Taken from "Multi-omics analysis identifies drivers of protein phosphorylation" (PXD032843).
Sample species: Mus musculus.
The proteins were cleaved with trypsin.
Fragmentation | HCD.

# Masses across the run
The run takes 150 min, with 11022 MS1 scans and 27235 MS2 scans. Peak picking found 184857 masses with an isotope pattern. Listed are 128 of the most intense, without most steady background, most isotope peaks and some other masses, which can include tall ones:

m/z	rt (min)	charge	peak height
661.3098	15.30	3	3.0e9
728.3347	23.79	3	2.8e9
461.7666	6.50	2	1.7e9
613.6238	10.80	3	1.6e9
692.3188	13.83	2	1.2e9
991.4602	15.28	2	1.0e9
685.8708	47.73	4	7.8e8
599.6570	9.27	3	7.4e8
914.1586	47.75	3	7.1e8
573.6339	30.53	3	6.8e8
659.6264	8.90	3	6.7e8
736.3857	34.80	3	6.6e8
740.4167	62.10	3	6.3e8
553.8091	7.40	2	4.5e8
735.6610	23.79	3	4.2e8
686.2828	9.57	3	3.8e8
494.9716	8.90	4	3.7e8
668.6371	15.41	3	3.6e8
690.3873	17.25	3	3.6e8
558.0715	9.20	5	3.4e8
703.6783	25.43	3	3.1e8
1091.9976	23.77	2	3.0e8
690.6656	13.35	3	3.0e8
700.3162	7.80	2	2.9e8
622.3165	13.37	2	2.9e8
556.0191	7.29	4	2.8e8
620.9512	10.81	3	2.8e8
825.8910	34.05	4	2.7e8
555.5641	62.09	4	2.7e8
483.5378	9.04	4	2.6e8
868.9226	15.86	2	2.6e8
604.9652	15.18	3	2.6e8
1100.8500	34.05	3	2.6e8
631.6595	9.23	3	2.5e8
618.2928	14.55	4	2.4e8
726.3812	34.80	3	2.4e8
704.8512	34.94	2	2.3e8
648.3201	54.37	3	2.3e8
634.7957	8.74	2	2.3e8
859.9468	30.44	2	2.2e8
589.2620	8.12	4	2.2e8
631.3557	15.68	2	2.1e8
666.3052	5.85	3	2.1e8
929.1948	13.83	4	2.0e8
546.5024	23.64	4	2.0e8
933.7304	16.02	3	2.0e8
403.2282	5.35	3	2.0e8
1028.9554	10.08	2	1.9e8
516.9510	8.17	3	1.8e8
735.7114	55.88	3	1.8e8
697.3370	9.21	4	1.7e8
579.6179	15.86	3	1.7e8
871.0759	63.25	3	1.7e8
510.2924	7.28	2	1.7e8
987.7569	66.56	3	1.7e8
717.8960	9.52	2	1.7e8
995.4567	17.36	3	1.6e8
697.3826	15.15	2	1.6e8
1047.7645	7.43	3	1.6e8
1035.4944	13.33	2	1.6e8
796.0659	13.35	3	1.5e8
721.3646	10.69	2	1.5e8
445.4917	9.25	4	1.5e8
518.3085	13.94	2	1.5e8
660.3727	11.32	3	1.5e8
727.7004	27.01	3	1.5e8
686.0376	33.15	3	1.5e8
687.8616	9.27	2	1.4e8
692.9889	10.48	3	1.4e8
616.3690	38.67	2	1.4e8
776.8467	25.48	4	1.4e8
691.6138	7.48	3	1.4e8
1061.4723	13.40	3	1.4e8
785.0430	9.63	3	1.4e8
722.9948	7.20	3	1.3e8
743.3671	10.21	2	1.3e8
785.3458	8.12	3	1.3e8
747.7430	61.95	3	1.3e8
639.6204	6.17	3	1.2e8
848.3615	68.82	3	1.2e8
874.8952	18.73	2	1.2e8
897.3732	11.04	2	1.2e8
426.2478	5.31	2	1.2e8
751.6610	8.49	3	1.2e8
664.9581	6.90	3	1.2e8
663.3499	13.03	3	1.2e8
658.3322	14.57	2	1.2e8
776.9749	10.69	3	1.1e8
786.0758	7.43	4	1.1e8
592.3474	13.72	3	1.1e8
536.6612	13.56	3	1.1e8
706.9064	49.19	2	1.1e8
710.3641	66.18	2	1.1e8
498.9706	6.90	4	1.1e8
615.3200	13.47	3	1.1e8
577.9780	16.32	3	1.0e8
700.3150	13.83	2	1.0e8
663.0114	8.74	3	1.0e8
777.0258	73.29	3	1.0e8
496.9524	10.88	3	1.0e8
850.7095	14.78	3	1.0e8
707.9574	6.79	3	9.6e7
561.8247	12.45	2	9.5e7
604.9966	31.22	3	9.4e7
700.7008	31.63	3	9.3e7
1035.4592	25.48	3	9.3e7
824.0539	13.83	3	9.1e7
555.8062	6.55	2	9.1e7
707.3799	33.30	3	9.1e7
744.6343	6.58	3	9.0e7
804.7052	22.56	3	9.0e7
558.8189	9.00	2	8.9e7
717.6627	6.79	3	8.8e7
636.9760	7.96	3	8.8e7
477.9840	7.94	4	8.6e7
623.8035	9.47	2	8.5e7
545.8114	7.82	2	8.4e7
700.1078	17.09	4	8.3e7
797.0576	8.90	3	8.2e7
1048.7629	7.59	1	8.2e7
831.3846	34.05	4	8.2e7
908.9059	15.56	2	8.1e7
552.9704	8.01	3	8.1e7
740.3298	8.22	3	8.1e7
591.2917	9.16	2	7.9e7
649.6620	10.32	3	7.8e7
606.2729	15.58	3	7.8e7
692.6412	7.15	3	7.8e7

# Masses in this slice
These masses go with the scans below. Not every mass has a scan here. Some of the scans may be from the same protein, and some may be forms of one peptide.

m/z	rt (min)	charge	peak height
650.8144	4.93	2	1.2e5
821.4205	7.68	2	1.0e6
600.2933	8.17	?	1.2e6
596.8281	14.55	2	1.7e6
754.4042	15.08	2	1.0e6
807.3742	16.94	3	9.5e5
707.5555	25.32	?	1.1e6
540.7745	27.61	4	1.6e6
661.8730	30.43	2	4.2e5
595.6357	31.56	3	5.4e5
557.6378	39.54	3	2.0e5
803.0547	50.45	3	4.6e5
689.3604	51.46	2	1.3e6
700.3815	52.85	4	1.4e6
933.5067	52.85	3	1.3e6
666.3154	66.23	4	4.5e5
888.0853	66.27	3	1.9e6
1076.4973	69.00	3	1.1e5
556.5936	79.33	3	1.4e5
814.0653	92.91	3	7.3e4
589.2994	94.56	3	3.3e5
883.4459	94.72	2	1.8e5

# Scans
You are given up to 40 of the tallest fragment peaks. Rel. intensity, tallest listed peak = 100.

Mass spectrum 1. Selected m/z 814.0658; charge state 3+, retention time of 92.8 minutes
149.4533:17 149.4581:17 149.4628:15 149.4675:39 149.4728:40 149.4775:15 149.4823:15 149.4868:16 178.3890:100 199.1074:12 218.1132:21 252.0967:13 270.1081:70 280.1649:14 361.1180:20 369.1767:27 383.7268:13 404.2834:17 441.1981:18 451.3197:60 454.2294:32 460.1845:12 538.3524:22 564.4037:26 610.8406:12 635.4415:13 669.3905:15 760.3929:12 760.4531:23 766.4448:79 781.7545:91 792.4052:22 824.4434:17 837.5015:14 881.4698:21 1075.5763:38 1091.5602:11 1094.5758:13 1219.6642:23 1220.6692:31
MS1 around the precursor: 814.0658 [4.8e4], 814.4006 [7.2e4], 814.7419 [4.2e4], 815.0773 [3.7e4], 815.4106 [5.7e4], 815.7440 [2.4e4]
Explained peaks:
  361.1180 b3
  383.7268 y4++
  451.3197 y1
  454.2294 internal-PLQD
  460.1845 b4
  538.3524 y2
  669.3905 y3
  766.4448 y4
  881.4698 y5
  1219.6642 y8
  1220.6692 y8 isotope
ID: [Acetyl]-SAC[Carbamidomethyl]VPTVSS[Phospho]PLPLQDPMSK[TMTpro] (0.60) or [Acetyl]-SAC[Carbamidomethyl]VPTVS[Phospho]SPLPLQDPMSK[TMTpro] (0.15) or [Acetyl]-SAC[Carbamidomethyl]VPT[Phospho]VSSPLPLQDPMSK[TMTpro] (0.10)
These differ only in where the modification sits.
Protein: INO80 complex subunit B (Ino80b, Q99PT3)

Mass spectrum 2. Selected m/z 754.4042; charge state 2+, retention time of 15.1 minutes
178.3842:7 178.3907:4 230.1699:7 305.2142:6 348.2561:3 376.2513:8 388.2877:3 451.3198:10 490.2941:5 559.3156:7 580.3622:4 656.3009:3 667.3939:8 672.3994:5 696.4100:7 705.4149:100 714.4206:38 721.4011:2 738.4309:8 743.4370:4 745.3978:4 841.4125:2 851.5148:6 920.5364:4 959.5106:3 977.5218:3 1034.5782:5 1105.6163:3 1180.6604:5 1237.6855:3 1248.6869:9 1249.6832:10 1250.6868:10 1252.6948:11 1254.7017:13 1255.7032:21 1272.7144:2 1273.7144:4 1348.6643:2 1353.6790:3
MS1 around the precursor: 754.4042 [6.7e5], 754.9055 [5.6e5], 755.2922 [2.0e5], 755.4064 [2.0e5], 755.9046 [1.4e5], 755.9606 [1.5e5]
Explained peaks:
  305.2142 tag ion
  348.2561 a1
  376.2513 b1
  451.3198 y1
  490.2941 b2
  559.3156 b3-H3PO4
  580.3622 y2
  667.3939 y3
  672.3994 b4-H3PO4
  705.4149 parent-H3PO4++
  721.4011 y4-NH3
  738.4309 y4
  743.4370 b5-H3PO4
  745.3978 parent-H2O++
  841.4125 b5
  851.5148 y5
  920.5364 y6-H3PO4
  959.5106 b7-H3PO4
  1034.5782 y7-H3PO4
ID: [TMTpro]-ANS[Phospho]LASEK[TMTpro] (0.99)
Protein: TBC1 domain family member 4 (Tbc1d4, Q8BYJ6)

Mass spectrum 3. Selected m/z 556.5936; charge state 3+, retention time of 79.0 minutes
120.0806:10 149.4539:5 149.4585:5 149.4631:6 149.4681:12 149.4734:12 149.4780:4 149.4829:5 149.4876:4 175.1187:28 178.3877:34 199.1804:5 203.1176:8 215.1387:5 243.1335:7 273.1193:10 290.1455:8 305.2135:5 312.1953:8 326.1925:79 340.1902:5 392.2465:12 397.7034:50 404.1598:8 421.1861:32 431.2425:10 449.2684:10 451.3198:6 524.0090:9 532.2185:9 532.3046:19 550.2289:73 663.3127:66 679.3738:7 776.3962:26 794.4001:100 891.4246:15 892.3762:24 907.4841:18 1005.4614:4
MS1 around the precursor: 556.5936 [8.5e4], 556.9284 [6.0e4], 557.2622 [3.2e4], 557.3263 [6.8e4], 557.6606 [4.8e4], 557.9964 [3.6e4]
Explained peaks:
  120.0806 imm. F
  175.1187 y1
  215.1387 internal-LE-CO
  243.1335 internal-LE
  273.1193 y2-NH3
  290.1455 y2
  305.2135 tag ion
  392.2465 b1
  404.1598 y3-NH3
  421.1861 y3
  449.2684 b2
  532.2185 y4-H2O
  532.3046 b3-H3PO4
  550.2289 y4
  663.3127 y5
  679.3738 b4-H3PO4
  776.3962 y6
  794.4001 b5-H3PO4
  891.4246 y7
  892.3762 b5
  907.4841 b6-H3PO4
  1005.4614 b6
ID: [TMTpro]-SGT[Phospho]FDLLEMDR (0.98)
Protein: 4'-phosphopantetheine phosphatase (Pank4, Q80YV4)

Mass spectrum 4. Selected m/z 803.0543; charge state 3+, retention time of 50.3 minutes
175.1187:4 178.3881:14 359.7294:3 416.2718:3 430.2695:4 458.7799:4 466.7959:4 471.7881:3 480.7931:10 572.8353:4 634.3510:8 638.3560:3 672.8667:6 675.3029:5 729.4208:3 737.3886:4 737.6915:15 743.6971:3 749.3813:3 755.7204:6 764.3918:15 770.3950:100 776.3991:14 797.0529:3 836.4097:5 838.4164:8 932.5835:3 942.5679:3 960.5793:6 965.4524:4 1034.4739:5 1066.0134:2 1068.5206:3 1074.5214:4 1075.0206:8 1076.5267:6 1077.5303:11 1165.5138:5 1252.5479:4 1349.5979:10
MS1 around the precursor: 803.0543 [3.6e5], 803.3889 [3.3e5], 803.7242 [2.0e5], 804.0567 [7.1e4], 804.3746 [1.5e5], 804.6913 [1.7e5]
Explained peaks:
  175.1187 y1
  430.2695 b5++
  471.7881 b6-H2O++
  480.7931 b6++
  572.8353 b8++
  634.3510 y6
  638.3560 b9++
  672.8667 b10-H3PO4++
  675.3029 y13-H3PO4++
  729.4208 b4-NH3
  737.3886 b11-H3PO4++
  749.3813 y7
  770.3950 parent-H3PO4+++
  797.0529 parent-H2O+++
  836.4097 y8
  838.4164 b13-H3PO4++
  932.5835 a6
  942.5679 b6-H2O
  960.5793 b6
  965.4524 y9
  1034.4739 y10-H3PO4
  1165.5138 y11-H3PO4
  1252.5479 y12-H3PO4
  1349.5979 y13-H3PO4
ID: [TMTpro]-RDGLLTPSMS[Phospho]ESDLTTSGR (0.99)
Protein: Tyrosine-protein phosphatase non-receptor type 21 (Ptpn21, Q62136)

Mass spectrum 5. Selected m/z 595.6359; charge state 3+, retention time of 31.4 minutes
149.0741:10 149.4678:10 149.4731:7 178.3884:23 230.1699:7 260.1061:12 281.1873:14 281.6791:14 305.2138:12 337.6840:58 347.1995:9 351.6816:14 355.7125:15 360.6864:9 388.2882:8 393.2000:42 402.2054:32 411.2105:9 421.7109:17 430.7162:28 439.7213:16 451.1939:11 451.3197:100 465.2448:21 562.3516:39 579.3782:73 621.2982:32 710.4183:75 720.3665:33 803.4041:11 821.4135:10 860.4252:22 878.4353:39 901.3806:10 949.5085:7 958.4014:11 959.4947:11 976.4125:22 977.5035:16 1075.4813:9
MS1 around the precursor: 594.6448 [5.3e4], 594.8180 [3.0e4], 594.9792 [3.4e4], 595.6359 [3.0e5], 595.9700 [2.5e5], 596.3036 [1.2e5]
Explained peaks:
  260.1061 internal-MQ
  281.6791 y2-NH3++
  305.2138 tag ion
  347.1995 y3-NH3++
  355.7125 y3++
  451.3197 y1
  465.2448 b1
  562.3516 y2-NH3
  579.3782 y2
  621.2982 b3-H3PO4
  710.4183 y3
  720.3665 b4-H3PO4
  821.4135 b5-H3PO4
  878.4353 b6-H3PO4
  901.3806 b5-H2O
  958.4014 b6-H2O
  976.4125 b6
  977.5035 b7-H3PO4
  1075.4813 b7
ID: [TMTpro]-C[Carbamidomethyl]SS[Phospho]VTGVMQK[TMTpro] (0.50) or [TMTpro]-C[Carbamidomethyl]S[Phospho]SVTGVMQK[TMTpro] (0.50)
These differ only in where the modification sits.
Protein: TBC1 domain family member 4 (Tbc1d4, Q8BYJ6)

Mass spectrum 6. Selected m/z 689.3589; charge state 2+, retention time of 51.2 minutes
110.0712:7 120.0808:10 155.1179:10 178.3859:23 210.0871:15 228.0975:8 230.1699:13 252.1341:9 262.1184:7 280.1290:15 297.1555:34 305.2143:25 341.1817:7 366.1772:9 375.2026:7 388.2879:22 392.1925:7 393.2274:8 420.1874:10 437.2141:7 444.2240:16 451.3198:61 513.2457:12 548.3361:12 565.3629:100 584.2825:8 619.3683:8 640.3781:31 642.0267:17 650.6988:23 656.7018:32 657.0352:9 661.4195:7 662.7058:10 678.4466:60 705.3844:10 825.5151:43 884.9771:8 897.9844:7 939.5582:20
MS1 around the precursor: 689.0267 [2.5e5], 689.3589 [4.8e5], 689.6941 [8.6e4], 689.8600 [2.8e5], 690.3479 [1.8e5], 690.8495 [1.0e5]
Explained peaks: no ion series assigned
ID: not identified

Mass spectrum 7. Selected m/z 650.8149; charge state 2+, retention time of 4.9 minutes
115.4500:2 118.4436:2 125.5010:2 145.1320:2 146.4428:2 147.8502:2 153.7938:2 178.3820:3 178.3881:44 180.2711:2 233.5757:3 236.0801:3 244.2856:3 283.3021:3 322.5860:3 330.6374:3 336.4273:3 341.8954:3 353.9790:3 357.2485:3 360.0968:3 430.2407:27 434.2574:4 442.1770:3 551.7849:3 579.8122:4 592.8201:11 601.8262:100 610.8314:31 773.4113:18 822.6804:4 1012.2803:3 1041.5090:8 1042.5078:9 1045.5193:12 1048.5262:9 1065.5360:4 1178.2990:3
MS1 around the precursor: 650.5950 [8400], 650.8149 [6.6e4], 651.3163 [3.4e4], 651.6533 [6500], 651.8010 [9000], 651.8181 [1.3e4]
Explained peaks: no ion series assigned
ID: unidentified

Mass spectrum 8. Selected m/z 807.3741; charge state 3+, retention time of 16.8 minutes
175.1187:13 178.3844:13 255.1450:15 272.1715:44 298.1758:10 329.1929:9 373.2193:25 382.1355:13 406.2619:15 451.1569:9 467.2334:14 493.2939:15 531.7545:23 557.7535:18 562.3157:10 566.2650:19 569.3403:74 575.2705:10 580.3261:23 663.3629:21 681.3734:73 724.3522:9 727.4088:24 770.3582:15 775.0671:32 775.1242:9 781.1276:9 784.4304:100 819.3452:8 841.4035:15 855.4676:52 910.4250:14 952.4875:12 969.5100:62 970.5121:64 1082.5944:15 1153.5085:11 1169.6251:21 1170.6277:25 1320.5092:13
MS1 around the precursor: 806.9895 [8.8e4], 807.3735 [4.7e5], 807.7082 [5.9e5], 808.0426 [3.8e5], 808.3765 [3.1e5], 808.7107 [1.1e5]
Explained peaks:
  175.1187 y1
  255.1450 y2-NH3
  272.1715 y2
  298.1758 internal-TPV
  373.2193 y3
  406.2619 b1
  493.2939 b2
  562.3157 b3-H2O
  569.3403 y5
  580.3261 b3
  663.3629 b4-H2O
  681.3734 b4
  727.4088 y7
  784.4304 y8
  841.4035 b5
  855.4676 y9
  910.4250 b6-H3PO4
  952.4875 y10-NH3
  969.5100 y10
  970.5121 y10 isotope
  1082.5944 y11
  1153.5085 b8-H3PO4
  1169.6251 y12
  1170.6277 y12 isotope
  1320.5092 b9-H2O
ID: [TMTpro]-TSSTC[Carbamidomethyl]S[Phospho]NESLNAGGTPVTPR (0.98)
Protein: TBC1 domain family member 4 (Tbc1d4, Q8BYJ6)

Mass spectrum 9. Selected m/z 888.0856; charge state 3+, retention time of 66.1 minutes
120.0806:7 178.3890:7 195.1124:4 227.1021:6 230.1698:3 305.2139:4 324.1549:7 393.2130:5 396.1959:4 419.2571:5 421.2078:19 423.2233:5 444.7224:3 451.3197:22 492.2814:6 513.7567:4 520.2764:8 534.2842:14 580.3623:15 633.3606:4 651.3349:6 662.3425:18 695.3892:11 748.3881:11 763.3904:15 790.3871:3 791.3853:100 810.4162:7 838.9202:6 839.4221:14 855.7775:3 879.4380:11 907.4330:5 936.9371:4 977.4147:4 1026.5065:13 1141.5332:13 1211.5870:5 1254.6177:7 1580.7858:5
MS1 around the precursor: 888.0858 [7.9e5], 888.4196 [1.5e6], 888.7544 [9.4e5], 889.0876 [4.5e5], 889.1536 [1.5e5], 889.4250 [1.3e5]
Explained peaks:
  120.0806 imm. F
  195.1124 internal-PP
  227.1021 internal-EP
  305.2139 tag ion
  324.1549 internal-EPP
  419.2571 b1
  421.2078 internal-EPPP
  423.2233 internal-PPEV
  451.3197 y1
  513.7567 y6-H3PO4++
  520.2764 internal-PPPEV
  534.2842 b2
  580.3623 y2
  633.3606 internal-PPPEVL
  651.3349 internal-PPEVLD
  662.3425 b3
  695.3892 y3
  763.3904 a4
  790.3871 y11-H3PO4++
  791.3853 b4
  810.4162 y4
  838.9202 y12-H3PO4++
  879.4380 y5-H3PO4
  977.4147 y5
  1026.5065 y6-H3PO4
  1141.5332 y7-H3PO4
  1211.5870 b8
  1254.6177 y8-H3PO4
ID: [TMTpro]-NDQEPPPEVLDFS[Phospho]DDEK[TMTpro] (0.99)
Protein: H/ACA ribonucleoprotein complex non-core subunit NAF1 (Naf1, Q3UMQ8)

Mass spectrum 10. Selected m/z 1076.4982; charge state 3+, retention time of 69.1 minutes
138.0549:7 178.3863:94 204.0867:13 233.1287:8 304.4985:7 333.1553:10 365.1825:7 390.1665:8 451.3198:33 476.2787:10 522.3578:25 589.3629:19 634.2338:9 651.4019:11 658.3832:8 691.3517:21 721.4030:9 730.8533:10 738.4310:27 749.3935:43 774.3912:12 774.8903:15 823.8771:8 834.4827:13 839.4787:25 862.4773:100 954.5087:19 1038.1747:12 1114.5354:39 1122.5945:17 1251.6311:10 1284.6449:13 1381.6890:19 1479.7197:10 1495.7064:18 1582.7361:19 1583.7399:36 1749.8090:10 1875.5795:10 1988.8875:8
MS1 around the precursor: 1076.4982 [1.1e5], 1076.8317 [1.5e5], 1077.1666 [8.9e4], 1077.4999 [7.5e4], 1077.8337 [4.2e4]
Explained peaks:
  390.1665 internal-PYE
  451.3198 y1
  476.2787 b2
  522.3578 y2
  589.3629 b3
  634.2338 internal-PYEED
  651.4019 y3
  691.3517 y10++
  721.4030 y4-NH3
  738.4310 y4
  749.3935 b4
  774.3912 y12-H3PO4++
  774.8903 y12-H3PO4++ isotope
  834.4827 a5
  839.4787 y5
  862.4773 b5
  954.5087 y6
  1114.5354 y7
  1122.5945 b7
  1251.6311 b8
  1284.6449 y9
  1381.6890 y10
  1495.7064 b10
  1582.7361 b11
ID: [TMTpro]-GNIC[Carbamidomethyl]LPYEEDSPS[Phospho]PGLC[Carbamidomethyl]DTSEAK[TMTpro] (0.98)
Protein: Period circadian protein homolog 2 (Per2, O54943)

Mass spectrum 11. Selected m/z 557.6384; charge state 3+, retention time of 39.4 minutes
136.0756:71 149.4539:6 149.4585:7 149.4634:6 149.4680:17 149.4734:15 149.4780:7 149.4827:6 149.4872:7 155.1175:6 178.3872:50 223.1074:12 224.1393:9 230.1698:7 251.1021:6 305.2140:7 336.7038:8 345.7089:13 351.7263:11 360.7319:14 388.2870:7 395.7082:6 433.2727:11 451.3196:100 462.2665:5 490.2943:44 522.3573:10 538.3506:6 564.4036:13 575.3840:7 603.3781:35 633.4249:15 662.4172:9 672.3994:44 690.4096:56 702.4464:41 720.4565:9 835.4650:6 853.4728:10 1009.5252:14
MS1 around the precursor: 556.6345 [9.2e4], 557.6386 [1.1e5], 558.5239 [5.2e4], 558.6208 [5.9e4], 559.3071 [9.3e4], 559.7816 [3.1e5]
Explained peaks:
  136.0756 imm. Y
  223.1074 internal-SY-CO
  251.1021 internal-SY
  305.2140 tag ion
  360.7319 y4-H3PO4++
  433.2727 b1
  451.3196 y1
  490.2943 b2
  564.4036 y2
  575.3840 a3
  603.3781 b3
  633.4249 y3-H3PO4
  662.4172 a4
  672.3994 b4-H2O
  690.4096 b4
  720.4565 y4-H3PO4
  835.4650 b5-H2O
  853.4728 b5
  1009.5252 b7-H3PO4
ID: [TMTpro]-QGLSYSS[Phospho]LK[TMTpro] (0.90) or [TMTpro]-QGLSYS[Phospho]SLK[TMTpro] (0.10)
These differ only in where the modification sits.
Protein: Interleukin-1 receptor accessory protein (Il1rap, Q61730)

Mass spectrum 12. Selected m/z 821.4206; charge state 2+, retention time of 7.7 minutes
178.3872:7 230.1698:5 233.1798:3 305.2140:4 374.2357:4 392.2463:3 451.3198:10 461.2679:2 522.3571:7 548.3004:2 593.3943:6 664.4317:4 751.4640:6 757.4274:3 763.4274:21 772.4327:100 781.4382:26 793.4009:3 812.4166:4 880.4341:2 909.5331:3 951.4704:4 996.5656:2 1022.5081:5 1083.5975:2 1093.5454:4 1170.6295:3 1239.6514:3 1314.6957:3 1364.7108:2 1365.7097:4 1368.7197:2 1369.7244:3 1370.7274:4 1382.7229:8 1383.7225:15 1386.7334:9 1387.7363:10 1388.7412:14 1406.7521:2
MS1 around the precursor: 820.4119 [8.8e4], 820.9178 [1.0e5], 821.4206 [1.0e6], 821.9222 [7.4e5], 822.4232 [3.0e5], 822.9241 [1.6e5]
Explained peaks:
  305.2140 tag ion
  451.3198 y1
  461.2679 b2-H3PO4
  522.3571 y2
  548.3004 b3-H3PO4
  593.3943 y3
  664.4317 y4
  751.4640 y5
  772.4327 parent-H3PO4++
  793.4009 b6-H3PO4
  812.4166 parent-H2O++
  880.4341 b7-H3PO4
  909.5331 y7
  951.4704 b8-H3PO4
  996.5656 y8
  1022.5081 b9-H3PO4
  1083.5975 y9
  1093.5454 b10-H3PO4
  1170.6295 y10
ID: [TMTpro]-S[Phospho]SSSSASAAAK[TMTpro] (0.50) or [TMTpro]-SS[Phospho]SSSASAAAK[TMTpro] (0.45)
These differ only in where the modification sits.
Protein: Hydroxyacyl-coenzyme A dehydrogenase, mitochondrial (Hadh, Q61425)

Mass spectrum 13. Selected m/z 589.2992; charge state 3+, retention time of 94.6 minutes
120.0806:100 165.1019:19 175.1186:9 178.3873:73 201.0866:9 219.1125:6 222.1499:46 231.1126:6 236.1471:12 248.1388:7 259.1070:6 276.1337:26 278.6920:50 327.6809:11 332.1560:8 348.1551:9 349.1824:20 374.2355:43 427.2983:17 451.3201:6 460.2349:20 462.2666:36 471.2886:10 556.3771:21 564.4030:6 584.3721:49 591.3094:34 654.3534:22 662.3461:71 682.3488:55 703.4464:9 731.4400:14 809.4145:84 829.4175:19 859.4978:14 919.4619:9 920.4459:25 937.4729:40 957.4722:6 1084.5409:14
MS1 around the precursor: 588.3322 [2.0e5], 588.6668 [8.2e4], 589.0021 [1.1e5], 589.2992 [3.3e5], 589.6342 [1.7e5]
Explained peaks:
  120.0806 imm. F
  175.1186 y1
  201.0866 internal-AE
  219.1125 internal-FA
  248.1388 internal-FQ-CO
  276.1337 internal-FQ
  332.1560 y3-NH3
  348.1551 internal-FAE
  349.1824 y3
  460.2349 y8-H2O++
  462.2666 y4
  471.2886 b2-H3PO4
  584.3721 b3-H3PO4
  591.3094 y5
  654.3534 a3
  662.3461 y6
  682.3488 b3
  731.4400 b4-H3PO4
  809.4145 y7
  829.4175 b4
  859.4978 b5-H3PO4
  919.4619 y8-H2O
  920.4459 y8-NH3
  937.4729 y8
  957.4722 b5
  1084.5409 y9
ID: [TMTpro]-S[Phospho]PLFQFAEISSR (0.99)
Protein: HMG box transcription factor BBX (Bbx, Q8VBW5)

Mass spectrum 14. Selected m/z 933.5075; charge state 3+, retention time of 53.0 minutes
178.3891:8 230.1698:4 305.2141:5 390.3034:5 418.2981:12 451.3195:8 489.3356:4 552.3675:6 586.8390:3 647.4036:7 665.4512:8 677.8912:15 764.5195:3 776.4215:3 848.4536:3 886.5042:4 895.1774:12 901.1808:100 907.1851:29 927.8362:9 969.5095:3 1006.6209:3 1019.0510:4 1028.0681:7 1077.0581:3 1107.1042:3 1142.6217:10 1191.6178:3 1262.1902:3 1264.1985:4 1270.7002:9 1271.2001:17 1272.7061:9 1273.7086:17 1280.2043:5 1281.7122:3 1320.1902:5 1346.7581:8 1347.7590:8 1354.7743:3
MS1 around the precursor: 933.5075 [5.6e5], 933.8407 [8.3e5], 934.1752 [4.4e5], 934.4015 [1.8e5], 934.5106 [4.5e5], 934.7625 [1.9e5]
Explained peaks:
  305.2141 tag ion
  390.3034 a1
  418.2981 b1
  451.3195 y1
  489.3356 b2
  552.3675 y2
  586.8390 b10++
  647.4036 b4
  665.4512 y3
  677.8912 b12-H3PO4++
  764.5195 y4
  927.8362 parent-NH3+++
  1006.6209 y6
  1346.7581 y9
  1347.7590 y9 isotope
  1354.7743 b12-H3PO4
ID: [TMTpro]-IAGTPGTGGRLS[Phospho]PENNQVLTK[TMTpro] (0.98)
Protein: Transcription initiation factor TFIID subunit 12 (Taf12, Q8VE65)

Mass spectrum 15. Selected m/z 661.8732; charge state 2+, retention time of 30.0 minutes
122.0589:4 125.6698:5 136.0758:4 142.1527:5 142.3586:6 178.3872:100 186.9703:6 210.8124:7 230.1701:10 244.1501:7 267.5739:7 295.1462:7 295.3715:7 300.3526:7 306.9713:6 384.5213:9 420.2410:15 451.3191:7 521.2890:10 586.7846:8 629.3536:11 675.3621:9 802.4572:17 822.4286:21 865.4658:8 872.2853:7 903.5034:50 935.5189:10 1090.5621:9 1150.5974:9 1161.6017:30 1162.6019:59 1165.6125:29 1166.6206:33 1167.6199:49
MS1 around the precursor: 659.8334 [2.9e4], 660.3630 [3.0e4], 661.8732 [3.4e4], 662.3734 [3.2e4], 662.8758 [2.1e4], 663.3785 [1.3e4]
Explained peaks:
  420.2410 b1
  521.2890 b2
  675.3621 b4
  802.4572 y7
  822.4286 b5
  903.5034 y8
  935.5189 b6
ID: [TMTpro]-DTPGFIVNR (0.95)
Protein: Hydroxyacyl-coenzyme A dehydrogenase, mitochondrial (Hadh, Q61425)

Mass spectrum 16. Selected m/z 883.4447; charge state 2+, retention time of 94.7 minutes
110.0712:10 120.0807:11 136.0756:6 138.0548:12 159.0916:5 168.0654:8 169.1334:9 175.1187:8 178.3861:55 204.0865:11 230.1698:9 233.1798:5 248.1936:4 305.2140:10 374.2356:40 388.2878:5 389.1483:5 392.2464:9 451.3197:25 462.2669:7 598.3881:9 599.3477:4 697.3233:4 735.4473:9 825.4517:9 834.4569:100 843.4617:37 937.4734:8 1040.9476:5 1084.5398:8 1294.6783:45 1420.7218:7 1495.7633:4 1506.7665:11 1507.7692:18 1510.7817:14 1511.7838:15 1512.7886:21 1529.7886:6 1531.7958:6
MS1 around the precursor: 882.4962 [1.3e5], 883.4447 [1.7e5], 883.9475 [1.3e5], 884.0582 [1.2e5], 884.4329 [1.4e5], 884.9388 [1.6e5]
Same neutral mass as scan 13, in a different charge state and at about the same time. The peaks in common include scan 13's y1, y4, y8 and y9.
Explained peaks:
  120.0807 imm. F
  175.1187 y1
  305.2140 tag ion
  462.2669 y4
  834.4569 parent-H3PO4++
  937.4734 y8
  1084.5398 y9
  1294.6783 y11
ID: [TMTpro]-S[Phospho]PLFQFAEISSR (0.90)
Protein: HMG box transcription factor BBX (Bbx, Q8VBW5)

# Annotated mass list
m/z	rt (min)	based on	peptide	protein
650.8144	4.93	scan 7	unassigned	-
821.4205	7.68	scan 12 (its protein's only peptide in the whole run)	[TMTpro]-S[Phospho]SSSSASAAAK[TMTpro] (site uncertain)	Hadh (rests on one peptide)
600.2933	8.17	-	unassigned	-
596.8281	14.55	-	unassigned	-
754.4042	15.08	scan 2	[TMTpro]-ANS[Phospho]LASEK[TMTpro]	Tbc1d4
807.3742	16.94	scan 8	[TMTpro]-TSSTC[Carbamidomethyl]S[Phospho]NESLNAGGTPVTPR	Tbc1d4
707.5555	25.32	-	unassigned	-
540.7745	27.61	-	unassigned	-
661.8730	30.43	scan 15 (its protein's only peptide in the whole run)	[TMTpro]-DTPGFIVNR	Hadh (rests on one peptide)
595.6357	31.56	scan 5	[TMTpro]-C[Carbamidomethyl]SS[Phospho]VTGVMQK[TMTpro] (site uncertain)	Tbc1d4
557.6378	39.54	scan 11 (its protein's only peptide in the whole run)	[TMTpro]-QGLSYSS[Phospho]LK[TMTpro] (site uncertain)	Il1rap (rests on one peptide)
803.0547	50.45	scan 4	[TMTpro]-RDGLLTPSMS[Phospho]ESDLTTSGR	Ptpn21
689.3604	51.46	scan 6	unassigned	-
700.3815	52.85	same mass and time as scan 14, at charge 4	[TMTpro]-IAGTPGTGGRLS[Phospho]PENNQVLTK[TMTpro]	Taf12
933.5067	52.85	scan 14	[TMTpro]-IAGTPGTGGRLS[Phospho]PENNQVLTK[TMTpro]	Taf12
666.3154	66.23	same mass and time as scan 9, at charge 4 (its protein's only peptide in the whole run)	[TMTpro]-NDQEPPPEVLDFS[Phospho]DDEK[TMTpro]	Naf1 (rests on one peptide)
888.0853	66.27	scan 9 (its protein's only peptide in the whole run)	[TMTpro]-NDQEPPPEVLDFS[Phospho]DDEK[TMTpro]	Naf1 (rests on one peptide)
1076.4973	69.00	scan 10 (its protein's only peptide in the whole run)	[TMTpro]-GNIC[Carbamidomethyl]LPYEEDSPS[Phospho]PGLC[Carbamidomethyl]DTSEAK[TMTpro]	Per2 (rests on one peptide)
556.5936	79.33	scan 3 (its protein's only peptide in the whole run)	[TMTpro]-SGT[Phospho]FDLLEMDR	Pank4 (rests on one peptide)
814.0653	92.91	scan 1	[Acetyl]-SAC[Carbamidomethyl]VPTVSS[Phospho]PLPLQDPMSK[TMTpro] (site uncertain)	Ino80b
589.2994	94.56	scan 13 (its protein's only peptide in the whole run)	[TMTpro]-S[Phospho]PLFQFAEISSR	Bbx (rests on one peptide)
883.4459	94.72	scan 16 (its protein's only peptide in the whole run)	[TMTpro]-S[Phospho]PLFQFAEISSR	Bbx (rests on one peptide)

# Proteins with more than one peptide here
- Scans 2, 5 and 8: 3 peptides of TBC1 domain family member 4 (Tbc1d4, Q8BYJ6). These scans cover residues 322-331, 602-609 and 756-775 of its 1307 residues.
- Scans 12 and 15: 2 peptides of Hydroxyacyl-coenzyme A dehydrogenase, mitochondrial (Hadh, Q61425). These scans cover residues 13-23 and 213-221 of its 314 residues.